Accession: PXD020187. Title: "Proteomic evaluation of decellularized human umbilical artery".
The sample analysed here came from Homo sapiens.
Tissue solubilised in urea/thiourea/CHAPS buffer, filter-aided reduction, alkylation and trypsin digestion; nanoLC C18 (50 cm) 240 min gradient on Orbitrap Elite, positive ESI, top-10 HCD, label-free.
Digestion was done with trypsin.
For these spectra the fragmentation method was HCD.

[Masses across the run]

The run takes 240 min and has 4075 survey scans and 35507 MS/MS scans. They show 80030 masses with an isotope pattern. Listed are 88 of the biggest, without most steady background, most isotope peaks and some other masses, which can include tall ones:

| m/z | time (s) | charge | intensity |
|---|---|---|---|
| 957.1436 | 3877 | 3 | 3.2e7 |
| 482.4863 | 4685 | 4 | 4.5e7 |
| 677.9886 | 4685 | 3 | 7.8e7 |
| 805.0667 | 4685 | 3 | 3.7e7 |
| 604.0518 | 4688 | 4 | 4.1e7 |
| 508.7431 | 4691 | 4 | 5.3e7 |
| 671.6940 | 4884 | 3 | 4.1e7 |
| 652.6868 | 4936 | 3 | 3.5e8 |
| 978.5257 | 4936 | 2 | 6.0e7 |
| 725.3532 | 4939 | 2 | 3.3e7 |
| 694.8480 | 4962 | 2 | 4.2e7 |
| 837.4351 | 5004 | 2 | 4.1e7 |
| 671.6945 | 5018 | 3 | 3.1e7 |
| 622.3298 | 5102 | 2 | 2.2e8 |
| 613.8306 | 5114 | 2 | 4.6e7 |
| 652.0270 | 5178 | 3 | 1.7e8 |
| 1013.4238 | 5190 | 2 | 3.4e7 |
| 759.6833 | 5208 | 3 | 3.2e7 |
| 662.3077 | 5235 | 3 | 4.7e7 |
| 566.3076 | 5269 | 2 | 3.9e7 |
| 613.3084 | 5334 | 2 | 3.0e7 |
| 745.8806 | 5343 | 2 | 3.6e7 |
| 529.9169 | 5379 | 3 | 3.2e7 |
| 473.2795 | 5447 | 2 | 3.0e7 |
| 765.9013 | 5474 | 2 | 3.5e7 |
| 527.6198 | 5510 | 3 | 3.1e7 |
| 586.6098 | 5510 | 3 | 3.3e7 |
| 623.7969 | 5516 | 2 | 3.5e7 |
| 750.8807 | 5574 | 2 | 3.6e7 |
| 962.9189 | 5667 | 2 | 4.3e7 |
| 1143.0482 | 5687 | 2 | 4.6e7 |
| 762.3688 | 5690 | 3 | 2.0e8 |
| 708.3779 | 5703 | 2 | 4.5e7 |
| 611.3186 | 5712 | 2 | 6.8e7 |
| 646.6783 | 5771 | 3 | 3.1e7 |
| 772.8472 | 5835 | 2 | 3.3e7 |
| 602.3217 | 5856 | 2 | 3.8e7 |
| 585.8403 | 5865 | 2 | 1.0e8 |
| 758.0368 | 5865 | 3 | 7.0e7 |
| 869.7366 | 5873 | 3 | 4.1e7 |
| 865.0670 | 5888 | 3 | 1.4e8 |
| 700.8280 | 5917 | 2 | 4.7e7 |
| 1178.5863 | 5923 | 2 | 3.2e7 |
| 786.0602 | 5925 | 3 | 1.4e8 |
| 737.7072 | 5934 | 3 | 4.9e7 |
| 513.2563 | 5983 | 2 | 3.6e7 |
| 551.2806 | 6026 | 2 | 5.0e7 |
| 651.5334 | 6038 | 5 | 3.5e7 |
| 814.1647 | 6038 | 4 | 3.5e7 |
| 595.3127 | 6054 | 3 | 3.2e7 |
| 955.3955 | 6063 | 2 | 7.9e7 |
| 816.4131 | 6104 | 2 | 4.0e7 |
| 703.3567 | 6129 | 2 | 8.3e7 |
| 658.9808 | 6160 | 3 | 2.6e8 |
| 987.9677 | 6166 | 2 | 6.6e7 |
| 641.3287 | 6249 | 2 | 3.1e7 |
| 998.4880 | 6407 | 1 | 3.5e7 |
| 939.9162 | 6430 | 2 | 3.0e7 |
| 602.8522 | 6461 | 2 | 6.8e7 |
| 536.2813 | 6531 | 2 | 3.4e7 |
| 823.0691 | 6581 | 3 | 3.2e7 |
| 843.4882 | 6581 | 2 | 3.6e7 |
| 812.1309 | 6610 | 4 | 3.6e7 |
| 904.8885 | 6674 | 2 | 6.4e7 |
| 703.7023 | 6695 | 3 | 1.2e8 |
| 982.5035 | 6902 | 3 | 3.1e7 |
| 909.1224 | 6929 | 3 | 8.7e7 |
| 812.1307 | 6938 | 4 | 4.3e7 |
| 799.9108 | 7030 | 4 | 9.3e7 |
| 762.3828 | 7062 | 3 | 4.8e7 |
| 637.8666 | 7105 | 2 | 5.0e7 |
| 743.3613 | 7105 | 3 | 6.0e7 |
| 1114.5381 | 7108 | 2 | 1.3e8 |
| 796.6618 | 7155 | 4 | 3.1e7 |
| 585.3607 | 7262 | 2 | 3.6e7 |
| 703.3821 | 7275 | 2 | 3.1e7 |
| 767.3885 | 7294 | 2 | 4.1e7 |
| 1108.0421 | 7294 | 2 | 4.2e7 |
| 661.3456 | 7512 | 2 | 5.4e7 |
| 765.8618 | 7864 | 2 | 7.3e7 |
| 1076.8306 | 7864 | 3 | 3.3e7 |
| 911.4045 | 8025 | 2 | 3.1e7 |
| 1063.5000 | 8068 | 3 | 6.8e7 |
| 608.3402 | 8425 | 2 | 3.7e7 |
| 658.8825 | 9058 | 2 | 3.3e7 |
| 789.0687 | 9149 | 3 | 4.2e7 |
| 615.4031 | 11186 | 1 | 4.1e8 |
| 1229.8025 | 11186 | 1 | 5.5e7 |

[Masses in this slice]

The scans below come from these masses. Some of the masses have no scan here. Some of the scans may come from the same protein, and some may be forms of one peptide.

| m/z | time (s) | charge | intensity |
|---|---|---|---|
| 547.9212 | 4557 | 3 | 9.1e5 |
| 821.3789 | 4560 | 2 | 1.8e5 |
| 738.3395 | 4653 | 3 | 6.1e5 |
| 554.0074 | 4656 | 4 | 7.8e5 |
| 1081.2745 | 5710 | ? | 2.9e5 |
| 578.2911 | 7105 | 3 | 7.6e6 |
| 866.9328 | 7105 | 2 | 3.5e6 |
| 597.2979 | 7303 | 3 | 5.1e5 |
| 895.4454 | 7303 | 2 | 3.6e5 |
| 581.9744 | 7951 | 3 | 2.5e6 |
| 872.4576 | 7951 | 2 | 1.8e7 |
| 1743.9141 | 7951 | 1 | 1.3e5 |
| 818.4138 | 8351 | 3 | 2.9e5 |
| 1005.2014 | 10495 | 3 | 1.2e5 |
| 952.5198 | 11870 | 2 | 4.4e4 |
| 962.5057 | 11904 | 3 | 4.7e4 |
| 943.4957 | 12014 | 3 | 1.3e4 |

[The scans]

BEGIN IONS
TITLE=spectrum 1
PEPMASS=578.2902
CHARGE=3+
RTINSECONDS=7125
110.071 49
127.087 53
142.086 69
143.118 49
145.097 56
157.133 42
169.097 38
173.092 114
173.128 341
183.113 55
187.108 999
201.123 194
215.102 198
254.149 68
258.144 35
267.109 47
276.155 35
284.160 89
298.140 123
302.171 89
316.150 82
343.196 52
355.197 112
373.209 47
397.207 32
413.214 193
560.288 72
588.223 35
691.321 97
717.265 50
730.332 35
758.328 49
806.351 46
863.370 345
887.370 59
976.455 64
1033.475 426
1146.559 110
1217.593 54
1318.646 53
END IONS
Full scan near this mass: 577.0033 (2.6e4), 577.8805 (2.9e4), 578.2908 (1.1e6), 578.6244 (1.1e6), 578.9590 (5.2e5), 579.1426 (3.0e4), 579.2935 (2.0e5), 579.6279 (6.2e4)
ID: DVTVTAIGIGDMFHEK (firm, 99%)
Source protein: Collagen alpha-2(VI) chain (COL6A2, P12110)
Assignments: 110.071 is immonium H, 145.097 is internal TA-CO, 173.092 is internal TA, 173.128 is internal VT-CO, 183.113 is internal VT-H2O, 187.108 is a2, 201.123 is internal VT, 215.102 is b2, 258.144 is y2-H2O, 267.109 is internal HE, 276.155 is y2, 284.160 is internal TVT-H2O, 298.140 is b3-H2O, 302.171 is internal TVT, 316.150 is b3, 343.196 is internal TAIG, 373.209 is internal TVTA, 397.207 is b4-H2O, 413.214 is y3, 560.288 is y4, 691.321 is y5, 806.351 is y6, 863.370 is y7, 976.455 is y8, 1033.475 is y9, 1146.559 is y10, 1217.593 is y11, 1318.646 is y12

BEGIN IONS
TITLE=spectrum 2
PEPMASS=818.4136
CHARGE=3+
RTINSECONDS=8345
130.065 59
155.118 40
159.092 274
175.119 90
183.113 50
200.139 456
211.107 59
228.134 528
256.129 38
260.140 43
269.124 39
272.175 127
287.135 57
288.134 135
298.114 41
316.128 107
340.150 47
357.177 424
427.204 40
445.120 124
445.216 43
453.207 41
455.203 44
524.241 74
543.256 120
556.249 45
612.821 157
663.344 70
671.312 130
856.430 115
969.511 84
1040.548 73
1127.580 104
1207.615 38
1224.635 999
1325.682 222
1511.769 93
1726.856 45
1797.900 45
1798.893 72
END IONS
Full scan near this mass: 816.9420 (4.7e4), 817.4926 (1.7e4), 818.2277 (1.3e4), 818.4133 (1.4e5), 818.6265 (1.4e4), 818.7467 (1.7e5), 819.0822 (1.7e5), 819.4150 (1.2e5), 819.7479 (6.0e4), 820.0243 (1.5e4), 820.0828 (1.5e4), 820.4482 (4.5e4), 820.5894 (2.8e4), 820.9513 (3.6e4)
ID: NLEWIAGGTWTPSALK(+57.02)FAYDR (good, 90%)
Source protein: Collagen alpha-2(VI) chain (COL6A2, P12110)
Assignments: 159.092 is immonium W, 175.119 is y1, 200.139 is a2, 211.107 is b2-NH3, 228.134 is b2, 256.129 is internal PSA, 260.140 is internal TW-CO, 287.135 is internal AGGT, 288.134 is internal TW, 316.128 is internal EW, 340.150 is b3-NH3, 357.177 is b3, 453.207 is y3, 524.241 is y4, 543.256 is b4, 612.821 is y10^2, 663.344 is y11^2, 671.312 is y5, 856.430 is y6, 969.511 is y7, 1040.548 is y8, 1127.580 is y9, 1207.615 is y10-NH3, 1224.635 is y10, 1325.682 is y11, 1511.769 is y12, 1726.856 is y15, 1797.900 is y16, 1798.893 is y16 isotope

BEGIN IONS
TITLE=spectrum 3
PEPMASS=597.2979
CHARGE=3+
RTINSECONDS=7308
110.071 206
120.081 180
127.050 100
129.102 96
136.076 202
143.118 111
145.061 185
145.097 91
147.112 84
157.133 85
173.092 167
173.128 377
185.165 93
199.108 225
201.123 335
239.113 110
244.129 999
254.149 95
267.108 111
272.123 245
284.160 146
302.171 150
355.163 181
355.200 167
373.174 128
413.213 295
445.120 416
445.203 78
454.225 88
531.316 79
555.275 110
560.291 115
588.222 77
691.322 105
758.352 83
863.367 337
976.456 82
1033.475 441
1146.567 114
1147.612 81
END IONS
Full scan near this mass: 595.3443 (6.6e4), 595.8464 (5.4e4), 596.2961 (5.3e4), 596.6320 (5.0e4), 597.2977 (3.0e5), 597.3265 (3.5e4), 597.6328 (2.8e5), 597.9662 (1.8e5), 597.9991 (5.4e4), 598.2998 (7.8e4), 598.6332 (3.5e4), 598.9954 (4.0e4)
Relative to scan 1, the neutral mass is about 57.02 Da heavier. The peaks in common include that scan's y3, y5, y7, y8, y9 and y10. Shifted by that mass: that scan's b2 to 272.123, b3 to 373.174.
ID: (+57.02)-DVTVTAIGIGDMFHEK (fair, 70%)
Source protein: Collagen alpha-2(VI) chain (COL6A2, P12110), if the peptide is right
Assignments: 110.071 is immonium H, 120.081 is immonium F, 129.102 is y1-H2O, 145.061 is a1, 145.097 is internal TA-CO, 147.112 is y1, 173.092 is internal TA, 173.128 is internal VT-CO, 201.123 is internal VT, 239.113 is internal HE-CO, 244.129 is a2, 267.108 is internal HE, 272.123 is b2, 284.160 is internal TVT-H2O, 302.171 is internal TVT, 355.163 is b3-H2O, 373.174 is b3, 413.213 is y3, 454.225 is b4-H2O, 555.275 is b5-H2O, 691.322 is y5, 863.367 is y7, 976.456 is y8, 1033.475 is y9, 1146.567 is y10

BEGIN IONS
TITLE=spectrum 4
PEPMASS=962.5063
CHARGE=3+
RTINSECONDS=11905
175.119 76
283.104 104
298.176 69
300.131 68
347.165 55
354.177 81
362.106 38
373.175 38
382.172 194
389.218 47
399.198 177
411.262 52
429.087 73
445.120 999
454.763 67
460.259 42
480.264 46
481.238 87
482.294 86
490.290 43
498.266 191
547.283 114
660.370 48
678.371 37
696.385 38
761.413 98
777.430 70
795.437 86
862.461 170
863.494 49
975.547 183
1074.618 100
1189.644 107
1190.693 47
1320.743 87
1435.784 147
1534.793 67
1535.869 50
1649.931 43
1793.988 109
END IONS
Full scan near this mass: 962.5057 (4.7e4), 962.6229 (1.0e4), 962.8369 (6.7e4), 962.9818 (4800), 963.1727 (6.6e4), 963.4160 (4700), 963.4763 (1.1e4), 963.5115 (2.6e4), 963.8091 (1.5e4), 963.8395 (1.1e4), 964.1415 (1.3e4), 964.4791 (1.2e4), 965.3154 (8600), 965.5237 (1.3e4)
ID: (+57.02)-QNVVPTVLALGSDVDMDVLTTLSLGDR (fair, 70%)
Source protein: Collagen alpha-2(VI) chain (COL6A2, P12110), if the peptide is right
Assignments: 175.119 is y1, 283.104 is b2-NH3, 298.176 is internal VPT, 300.131 is b2, 347.165 is y3, 373.175 is internal LGSD, 382.172 is b3-NH3, 399.198 is b3, 411.262 is internal PTVL, 481.238 is b4-NH3, 482.294 is internal PTVLA, 498.266 is b4, 547.283 is y5, 660.370 is y6, 761.413 is y7, 777.430 is b7-H2O, 795.437 is b7, 862.461 is y8, 975.547 is y9, 1074.618 is y10, 1189.644 is y11, 1534.793 is y14

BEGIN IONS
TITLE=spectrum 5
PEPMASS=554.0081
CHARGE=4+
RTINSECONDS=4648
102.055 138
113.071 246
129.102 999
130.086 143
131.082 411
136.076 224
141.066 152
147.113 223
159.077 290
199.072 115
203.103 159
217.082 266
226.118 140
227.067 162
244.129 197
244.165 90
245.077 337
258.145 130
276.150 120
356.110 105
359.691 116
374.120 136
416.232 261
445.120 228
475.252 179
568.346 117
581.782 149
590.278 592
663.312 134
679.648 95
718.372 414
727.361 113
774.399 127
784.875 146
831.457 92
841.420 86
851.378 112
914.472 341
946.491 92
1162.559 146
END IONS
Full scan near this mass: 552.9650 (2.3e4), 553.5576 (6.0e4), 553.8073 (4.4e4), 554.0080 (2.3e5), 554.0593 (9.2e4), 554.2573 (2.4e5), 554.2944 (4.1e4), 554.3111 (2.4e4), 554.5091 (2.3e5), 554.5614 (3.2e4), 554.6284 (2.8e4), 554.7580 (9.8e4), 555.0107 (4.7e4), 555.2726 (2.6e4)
ID: GTEDELDKYSEDLKDAQEK (firm, 99%)
Source protein: Isoform 2 of Tropomyosin alpha-4 chain (TPM4, P67936-2)
Assignments: 102.055 is immonium E, 129.102 is y1-H2O, 130.086 is y1-NH3, 131.082 is a2, 136.076 is immonium Y, 141.066 is b2-H2O, 147.113 is y1, 159.077 is b2, 199.072 is internal SE-H2O, 217.082 is internal SE, 227.067 is internal ED-H2O, 244.129 is internal DK, 245.077 is internal ED, 258.145 is y2-H2O, 356.110 is internal EDE-H2O, 359.691 is y6^2, 374.120 is internal EDE, 416.232 is y7^2, 475.252 is y4, 581.782 is y10^2, 590.278 is y5, 663.312 is y11^2, 718.372 is y6, 727.361 is y12^2, 784.875 is y13^2, 831.457 is y7, 841.420 is y14^2, 946.491 is y8, 1162.559 is y10

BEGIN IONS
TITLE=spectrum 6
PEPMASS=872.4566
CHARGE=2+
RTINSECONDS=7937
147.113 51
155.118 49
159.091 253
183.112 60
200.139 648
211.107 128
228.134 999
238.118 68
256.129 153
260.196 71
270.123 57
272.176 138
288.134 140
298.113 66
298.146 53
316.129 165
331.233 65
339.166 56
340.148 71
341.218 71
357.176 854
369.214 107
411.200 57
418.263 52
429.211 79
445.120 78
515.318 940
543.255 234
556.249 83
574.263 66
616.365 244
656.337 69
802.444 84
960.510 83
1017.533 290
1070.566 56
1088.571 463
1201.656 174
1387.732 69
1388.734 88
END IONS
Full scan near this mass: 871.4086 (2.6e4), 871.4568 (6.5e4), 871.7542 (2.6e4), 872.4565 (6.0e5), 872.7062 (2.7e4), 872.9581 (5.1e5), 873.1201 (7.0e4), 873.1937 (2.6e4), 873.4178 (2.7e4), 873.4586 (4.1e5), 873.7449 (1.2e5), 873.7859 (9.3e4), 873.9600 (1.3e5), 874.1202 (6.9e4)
Relative to scan 2, this peptide measures about 709.32 Da lighter. The peaks in common include scan 2's b2, b3 and b4. Moved by the same mass: that scan's y6 to 147.113 (y1 here), y7 to 260.196 (y2 here), y8 to 331.233 (y3 here), y9 to 418.263 (y4 here), y10 to 515.318 (y5 here).
ID: NLEWIAGGTWTPSALK (firm, 99%)
Source protein: Collagen alpha-2(VI) chain (COL6A2, P12110)
Assignments: 147.113 is y1, 159.091 is immonium W, 200.139 is a2, 211.107 is b2-NH3, 228.134 is b2, 238.118 is internal PSA-H2O, 256.129 is internal PSA, 260.196 is y2, 270.123 is internal TW-H2O, 288.134 is internal TW, 316.129 is internal EW, 331.233 is y3, 339.166 is b3-H2O, 340.148 is b3-NH3, 357.176 is b3, 369.214 is internal PSAL, 411.200 is internal LEW-H2O, 418.263 is y4, 429.211 is internal LEW, 515.318 is y5, 543.255 is b4, 616.365 is y6, 656.337 is b5, 802.444 is y7, 960.510 is y9, 1017.533 is y10, 1070.566 is y11-H2O, 1088.571 is y11, 1201.656 is y12, 1387.732 is y13, 1388.734 is y13 isotope

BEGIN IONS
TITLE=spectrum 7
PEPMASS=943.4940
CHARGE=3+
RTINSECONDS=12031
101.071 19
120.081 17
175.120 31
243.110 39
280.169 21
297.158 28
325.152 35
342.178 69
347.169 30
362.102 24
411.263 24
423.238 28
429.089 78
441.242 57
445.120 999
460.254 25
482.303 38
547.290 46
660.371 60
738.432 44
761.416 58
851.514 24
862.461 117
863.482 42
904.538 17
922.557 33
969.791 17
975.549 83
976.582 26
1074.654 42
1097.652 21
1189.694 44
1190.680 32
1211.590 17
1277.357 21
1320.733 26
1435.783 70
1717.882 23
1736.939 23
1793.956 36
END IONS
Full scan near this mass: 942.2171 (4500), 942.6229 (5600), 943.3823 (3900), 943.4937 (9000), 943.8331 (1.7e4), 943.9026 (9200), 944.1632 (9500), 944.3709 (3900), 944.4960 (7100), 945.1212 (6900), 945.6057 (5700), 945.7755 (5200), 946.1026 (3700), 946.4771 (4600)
ID: QNVVPTVLALGSDVDMDVLTTLSLGDR (good, 90%)
Source protein: Collagen alpha-2(VI) chain (COL6A2, P12110)
Assignments: 101.071 is a1, 175.120 is y1, 243.110 is b2, 325.152 is b3-NH3, 342.178 is b3, 347.169 is y3, 362.102 is internal DMD, 411.263 is internal PTVL, 423.238 is b4-H2O, 441.242 is b4, 460.254 is y4, 482.303 is internal PTVLA, 547.290 is y5, 660.371 is y6, 761.416 is y7, 851.514 is b8, 862.461 is y8, 904.538 is b9-H2O, 975.549 is y9

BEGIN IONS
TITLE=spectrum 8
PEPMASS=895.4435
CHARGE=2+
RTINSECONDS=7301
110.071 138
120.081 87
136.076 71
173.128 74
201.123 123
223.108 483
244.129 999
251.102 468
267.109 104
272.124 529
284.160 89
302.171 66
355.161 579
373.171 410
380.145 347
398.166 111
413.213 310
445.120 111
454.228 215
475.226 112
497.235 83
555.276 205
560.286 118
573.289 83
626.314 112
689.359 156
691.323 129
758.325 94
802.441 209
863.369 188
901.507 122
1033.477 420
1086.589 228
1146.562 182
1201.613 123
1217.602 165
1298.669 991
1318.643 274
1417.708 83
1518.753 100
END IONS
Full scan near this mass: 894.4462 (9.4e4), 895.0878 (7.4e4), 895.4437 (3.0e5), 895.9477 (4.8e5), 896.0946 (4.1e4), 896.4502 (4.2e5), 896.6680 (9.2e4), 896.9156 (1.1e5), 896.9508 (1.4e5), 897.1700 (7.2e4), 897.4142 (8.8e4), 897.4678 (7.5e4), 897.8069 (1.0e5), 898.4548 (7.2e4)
Relative to scan 1, this peptide measures about 57.02 Da heavier. The peaks in common include scan 1's y3, y4, y5, y7, y9, y10, y11 and y12. Moved by the same mass: that scan's b2 to 272.124, b3 to 373.171.
ID: (+57.02)-DVTVTAIGIGDMFHEK (tentative, 55%); D(+57.02)VTVTAIGIGDMFHEK (speculative, 10%)
Positional isomers that this scan does not fully resolve.
Source protein: Collagen alpha-2(VI) chain (COL6A2, P12110), if the peptide is right
Assignments (best match): 110.071 is immonium H, 120.081 is immonium F, 173.128 is internal VT-CO, 201.123 is internal VT, 244.129 is a2, 267.109 is internal HE, 272.124 is b2, 284.160 is internal TVT-H2O, 302.171 is internal TVT, 355.161 is b3-H2O, 373.171 is b3, 413.213 is y3, 454.228 is b4-H2O, 555.276 is b5-H2O, 560.286 is y4, 573.289 is b5, 626.314 is b6-H2O, 691.323 is y5, 863.369 is y7, 1033.477 is y9, 1146.562 is y10, 1217.602 is y11, 1318.643 is y12, 1417.708 is y13, 1518.753 is y14

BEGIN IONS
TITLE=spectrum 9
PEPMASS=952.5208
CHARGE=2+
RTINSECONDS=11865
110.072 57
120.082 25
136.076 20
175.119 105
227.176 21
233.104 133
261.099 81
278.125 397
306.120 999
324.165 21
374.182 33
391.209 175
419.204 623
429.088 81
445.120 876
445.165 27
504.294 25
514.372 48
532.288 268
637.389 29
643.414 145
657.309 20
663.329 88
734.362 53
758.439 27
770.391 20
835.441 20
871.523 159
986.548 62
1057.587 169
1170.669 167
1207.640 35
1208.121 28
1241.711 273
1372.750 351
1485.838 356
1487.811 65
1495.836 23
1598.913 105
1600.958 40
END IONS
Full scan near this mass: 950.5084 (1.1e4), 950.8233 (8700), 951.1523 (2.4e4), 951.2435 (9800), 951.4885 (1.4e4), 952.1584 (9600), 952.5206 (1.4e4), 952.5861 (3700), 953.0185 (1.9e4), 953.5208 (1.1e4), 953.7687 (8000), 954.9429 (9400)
ID: EVFRFLKHELTSELR (tentative, 50%)
Source protein: Serine/threonine-protein kinase SBK1 (SBK1, Q52WX2), if the peptide is right
Assignments: 110.072 is immonium H, 120.082 is immonium F, 175.119 is y1, 504.294 is a4, 532.288 is b4, 1057.587 is b8, 1372.750 is y11, 1487.811 is b12

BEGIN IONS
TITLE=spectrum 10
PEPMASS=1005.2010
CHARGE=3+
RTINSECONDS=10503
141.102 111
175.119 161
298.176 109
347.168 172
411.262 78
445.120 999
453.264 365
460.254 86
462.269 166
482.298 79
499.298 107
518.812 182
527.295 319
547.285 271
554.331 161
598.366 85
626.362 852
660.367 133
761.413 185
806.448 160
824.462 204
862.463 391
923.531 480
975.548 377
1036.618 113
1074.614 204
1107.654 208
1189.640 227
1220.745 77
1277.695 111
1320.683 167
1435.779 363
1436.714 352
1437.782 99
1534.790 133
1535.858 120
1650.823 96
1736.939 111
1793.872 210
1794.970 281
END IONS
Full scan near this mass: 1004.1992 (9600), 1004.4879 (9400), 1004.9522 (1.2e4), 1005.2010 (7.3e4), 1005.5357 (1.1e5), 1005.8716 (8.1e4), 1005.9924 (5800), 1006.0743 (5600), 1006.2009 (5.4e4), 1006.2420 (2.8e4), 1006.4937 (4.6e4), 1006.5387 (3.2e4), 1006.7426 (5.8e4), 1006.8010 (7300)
Compared with scan 7, this peptide measures about 185.12 Da heavier. Shared peaks include scan 7's y1, y3, y4, y5, y6, y7, y8 and y9. Moved by the same mass: that scan's b3 to 527.295 (b4 here), b4 to 626.362 (b5 here), b8 to 1036.618 (b9 here).
ID: (+57.02)-KQNVVPTVLALGSDVDMDVLTTLSLGDR (tentative, 60%); K(+57.02)QNVVPTVLALGSDVDMDVLTTLSLGDR (speculative, 15%)
Positional isomers that this scan does not fully resolve.
Source protein: Collagen alpha-2(VI) chain (COL6A2, P12110), if the peptide is right
Assignments (best match): 175.119 is y1, 298.176 is internal VPT, 347.168 is y3, 411.262 is internal PTVL, 453.264 is b8-H2O^2, 460.254 is y4, 462.269 is b8^2, 482.298 is internal PTVLA, 499.298 is a4, 518.812 is b9^2, 527.295 is b4, 547.285 is y5, 554.331 is b10^2, 598.366 is a5, 626.362 is b5, 660.367 is y6, 761.413 is y7, 806.448 is b7-H2O, 824.462 is b7, 862.463 is y8, 923.531 is b8, 975.548 is y9, 1036.618 is b9, 1074.614 is y10, 1107.654 is b10, 1189.640 is y11, 1220.745 is b11, 1320.683 is y12, 1534.790 is y14, 1793.872 is y17

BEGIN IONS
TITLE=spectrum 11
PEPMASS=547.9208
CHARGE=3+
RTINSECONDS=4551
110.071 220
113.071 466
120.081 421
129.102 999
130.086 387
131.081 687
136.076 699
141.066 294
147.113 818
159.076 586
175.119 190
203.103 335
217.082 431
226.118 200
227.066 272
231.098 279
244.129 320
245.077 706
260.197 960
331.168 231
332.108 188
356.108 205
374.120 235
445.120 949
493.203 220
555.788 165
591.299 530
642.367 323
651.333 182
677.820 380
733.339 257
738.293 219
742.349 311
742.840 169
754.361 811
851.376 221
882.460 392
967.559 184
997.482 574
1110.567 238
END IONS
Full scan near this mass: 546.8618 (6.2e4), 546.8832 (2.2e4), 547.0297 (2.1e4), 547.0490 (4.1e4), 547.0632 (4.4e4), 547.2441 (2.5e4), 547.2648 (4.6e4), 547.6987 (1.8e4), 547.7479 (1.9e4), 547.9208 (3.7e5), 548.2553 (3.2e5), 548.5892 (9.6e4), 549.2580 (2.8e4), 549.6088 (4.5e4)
Relative to scan 5, the neutral mass is about 571.26 Da lighter. The peaks in common include that scan's b2 and y1. Shifted by that mass, divided by the ion's charge: scan 5's y7 to 260.197 (y2 here), y10 to 591.299 (y5 here), y14^2 to 555.788 (y9^2 here).
ID: GTEDELDKYSEDLK (firm, 99%)
Source protein: Isoform 2 of Tropomyosin alpha-4 chain (TPM4, P67936-2)
Assignments: 129.102 is y1-H2O, 130.086 is y1-NH3, 131.081 is a2, 136.076 is immonium Y, 141.066 is b2-H2O, 147.113 is y1, 159.076 is b2, 203.103 is internal TE-CO, 217.082 is internal SE, 227.066 is internal ED-H2O, 231.098 is internal TE, 244.129 is internal DK, 245.077 is internal ED, 260.197 is y2, 332.108 is internal SED, 356.108 is internal EDE-H2O, 374.120 is internal EDE, 555.788 is y9^2, 591.299 is y5, 677.820 is y11^2, 733.339 is y12-H2O^2, 742.349 is y12^2, 754.361 is y6, 882.460 is y7, 997.482 is y8, 1110.567 is y9

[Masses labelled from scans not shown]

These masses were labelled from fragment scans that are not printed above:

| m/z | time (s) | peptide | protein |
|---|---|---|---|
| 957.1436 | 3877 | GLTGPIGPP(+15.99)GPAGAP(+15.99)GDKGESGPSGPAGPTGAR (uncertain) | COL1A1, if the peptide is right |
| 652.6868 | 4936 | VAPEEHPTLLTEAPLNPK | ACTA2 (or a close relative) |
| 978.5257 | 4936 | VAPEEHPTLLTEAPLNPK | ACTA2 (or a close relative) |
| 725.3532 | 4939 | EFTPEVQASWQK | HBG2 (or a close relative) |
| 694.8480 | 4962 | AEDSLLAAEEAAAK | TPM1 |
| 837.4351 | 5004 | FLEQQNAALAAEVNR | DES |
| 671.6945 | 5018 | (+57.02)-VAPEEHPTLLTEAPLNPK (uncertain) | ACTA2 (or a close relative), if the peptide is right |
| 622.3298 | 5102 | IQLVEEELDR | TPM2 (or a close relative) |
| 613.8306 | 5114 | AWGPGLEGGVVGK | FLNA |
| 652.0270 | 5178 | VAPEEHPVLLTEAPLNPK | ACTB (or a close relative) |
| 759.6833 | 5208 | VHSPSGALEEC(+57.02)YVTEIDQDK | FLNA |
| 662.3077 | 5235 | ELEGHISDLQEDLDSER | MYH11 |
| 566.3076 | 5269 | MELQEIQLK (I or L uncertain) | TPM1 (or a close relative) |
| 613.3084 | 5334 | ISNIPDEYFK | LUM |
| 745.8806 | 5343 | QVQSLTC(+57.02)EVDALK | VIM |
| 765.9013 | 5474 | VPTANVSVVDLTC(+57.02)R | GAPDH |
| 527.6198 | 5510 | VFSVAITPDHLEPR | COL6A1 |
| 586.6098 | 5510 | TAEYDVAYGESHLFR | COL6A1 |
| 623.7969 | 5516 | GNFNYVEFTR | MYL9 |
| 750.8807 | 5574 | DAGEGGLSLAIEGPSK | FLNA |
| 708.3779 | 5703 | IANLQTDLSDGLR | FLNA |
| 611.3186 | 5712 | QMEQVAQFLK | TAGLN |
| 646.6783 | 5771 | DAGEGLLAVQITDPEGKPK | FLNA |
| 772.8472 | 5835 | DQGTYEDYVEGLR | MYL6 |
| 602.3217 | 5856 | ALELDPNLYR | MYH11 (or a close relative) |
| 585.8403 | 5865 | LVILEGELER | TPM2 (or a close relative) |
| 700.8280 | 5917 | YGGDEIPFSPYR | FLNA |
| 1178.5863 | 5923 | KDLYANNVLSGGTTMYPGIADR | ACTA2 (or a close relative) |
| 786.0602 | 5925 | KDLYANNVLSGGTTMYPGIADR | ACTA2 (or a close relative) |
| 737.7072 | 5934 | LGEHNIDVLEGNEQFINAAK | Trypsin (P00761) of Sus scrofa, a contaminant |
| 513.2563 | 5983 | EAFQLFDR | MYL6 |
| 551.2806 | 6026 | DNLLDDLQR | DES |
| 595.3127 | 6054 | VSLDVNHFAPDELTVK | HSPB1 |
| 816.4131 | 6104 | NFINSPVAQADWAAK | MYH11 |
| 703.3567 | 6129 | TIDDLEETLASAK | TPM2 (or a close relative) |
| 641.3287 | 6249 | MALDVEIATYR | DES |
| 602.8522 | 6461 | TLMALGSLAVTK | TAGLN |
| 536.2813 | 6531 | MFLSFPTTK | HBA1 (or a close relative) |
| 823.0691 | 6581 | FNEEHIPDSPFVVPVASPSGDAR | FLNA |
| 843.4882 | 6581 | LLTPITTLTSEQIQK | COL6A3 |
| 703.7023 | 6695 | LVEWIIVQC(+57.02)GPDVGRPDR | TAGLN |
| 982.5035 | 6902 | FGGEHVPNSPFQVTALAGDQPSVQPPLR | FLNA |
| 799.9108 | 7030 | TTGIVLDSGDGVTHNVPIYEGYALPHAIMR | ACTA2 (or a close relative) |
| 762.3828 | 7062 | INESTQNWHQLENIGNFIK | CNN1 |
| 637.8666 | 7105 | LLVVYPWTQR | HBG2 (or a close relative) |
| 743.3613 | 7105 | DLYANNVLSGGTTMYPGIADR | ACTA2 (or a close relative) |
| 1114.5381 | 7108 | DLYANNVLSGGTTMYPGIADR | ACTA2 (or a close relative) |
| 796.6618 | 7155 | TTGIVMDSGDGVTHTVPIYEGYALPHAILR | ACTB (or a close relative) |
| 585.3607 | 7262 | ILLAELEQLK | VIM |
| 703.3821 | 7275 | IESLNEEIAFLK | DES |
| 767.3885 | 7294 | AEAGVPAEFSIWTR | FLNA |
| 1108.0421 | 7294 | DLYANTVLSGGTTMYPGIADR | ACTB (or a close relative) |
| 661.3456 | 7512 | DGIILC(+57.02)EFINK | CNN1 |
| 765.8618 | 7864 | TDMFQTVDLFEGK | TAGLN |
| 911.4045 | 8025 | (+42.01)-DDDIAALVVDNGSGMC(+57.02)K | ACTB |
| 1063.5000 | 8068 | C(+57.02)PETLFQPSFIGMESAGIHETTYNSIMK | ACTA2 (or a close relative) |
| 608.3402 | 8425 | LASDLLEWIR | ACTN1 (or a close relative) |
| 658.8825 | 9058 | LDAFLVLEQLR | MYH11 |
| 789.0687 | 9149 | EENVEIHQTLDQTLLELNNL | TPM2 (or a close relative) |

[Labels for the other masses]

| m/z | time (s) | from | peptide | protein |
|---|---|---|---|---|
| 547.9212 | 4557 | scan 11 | GTEDELDKYSEDLK | TPM4 |
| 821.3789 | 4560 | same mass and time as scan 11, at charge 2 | GTEDELDKYSEDLK | TPM4 |
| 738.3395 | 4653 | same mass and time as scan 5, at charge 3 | GTEDELDKYSEDLKDAQEK | TPM4 |
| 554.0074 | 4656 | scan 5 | GTEDELDKYSEDLKDAQEK | TPM4 |
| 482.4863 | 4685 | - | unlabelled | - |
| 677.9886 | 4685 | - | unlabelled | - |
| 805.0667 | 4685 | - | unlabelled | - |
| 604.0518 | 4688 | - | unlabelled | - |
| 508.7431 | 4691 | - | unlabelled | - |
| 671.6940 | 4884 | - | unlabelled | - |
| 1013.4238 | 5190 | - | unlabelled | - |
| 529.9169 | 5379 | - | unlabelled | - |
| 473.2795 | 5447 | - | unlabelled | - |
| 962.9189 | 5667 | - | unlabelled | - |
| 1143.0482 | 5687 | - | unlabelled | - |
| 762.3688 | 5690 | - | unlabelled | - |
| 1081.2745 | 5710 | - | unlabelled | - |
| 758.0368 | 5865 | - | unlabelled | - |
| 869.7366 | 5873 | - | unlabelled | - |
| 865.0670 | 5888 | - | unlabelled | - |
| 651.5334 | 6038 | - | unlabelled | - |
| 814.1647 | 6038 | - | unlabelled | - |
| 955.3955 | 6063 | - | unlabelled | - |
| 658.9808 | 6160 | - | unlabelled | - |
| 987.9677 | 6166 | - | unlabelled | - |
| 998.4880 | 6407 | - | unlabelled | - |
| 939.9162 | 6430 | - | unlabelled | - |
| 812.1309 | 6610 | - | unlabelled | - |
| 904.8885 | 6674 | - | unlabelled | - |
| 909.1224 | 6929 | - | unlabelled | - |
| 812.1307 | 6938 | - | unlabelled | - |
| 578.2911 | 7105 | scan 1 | DVTVTAIGIGDMFHEK | COL6A2 |
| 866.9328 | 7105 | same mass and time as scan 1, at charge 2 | DVTVTAIGIGDMFHEK | COL6A2 |
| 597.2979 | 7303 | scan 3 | (+57.02)-DVTVTAIGIGDMFHEK (uncertain) | COL6A2, if the peptide is right |
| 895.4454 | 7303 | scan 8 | (+57.02)-DVTVTAIGIGDMFHEK (uncertain) | COL6A2, if the peptide is right |
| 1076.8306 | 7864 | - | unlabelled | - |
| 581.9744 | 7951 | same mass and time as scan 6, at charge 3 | NLEWIAGGTWTPSALK | COL6A2 |
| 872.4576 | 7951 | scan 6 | NLEWIAGGTWTPSALK | COL6A2 |
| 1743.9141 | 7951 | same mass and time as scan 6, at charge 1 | NLEWIAGGTWTPSALK | COL6A2 |
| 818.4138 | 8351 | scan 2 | NLEWIAGGTWTPSALK(+57.02)FAYDR | COL6A2 |
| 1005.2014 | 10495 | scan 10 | (+57.02)-KQNVVPTVLALGSDVDMDVLTTLSLGDR (uncertain) | COL6A2, if the peptide is right |
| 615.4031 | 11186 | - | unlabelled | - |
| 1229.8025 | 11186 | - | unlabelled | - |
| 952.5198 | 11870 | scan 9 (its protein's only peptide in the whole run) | EVFRFLKHELTSELR (only a guess) | SBK1, if the peptide is right (rests on one peptide) |
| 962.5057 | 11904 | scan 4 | (+57.02)-QNVVPTVLALGSDVDMDVLTTLSLGDR (uncertain) | COL6A2, if the peptide is right |
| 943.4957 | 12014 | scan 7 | QNVVPTVLALGSDVDMDVLTTLSLGDR | COL6A2 |

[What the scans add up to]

- Scans 1, 2, 6 and 7: 4 peptides of Collagen alpha-2(VI) chain (COL6A2, P12110). These scans cover residues 693-713, 751-766 and 967-993 of its 1019 residues. Scans 3, 4, 8 and 10 may belong here too.
- Scans 5 and 11: 2 peptides of Isoform 2 of Tropomyosin alpha-4 chain (TPM4, P67936-2). These scans cover residues 52-70 of its 284 residues.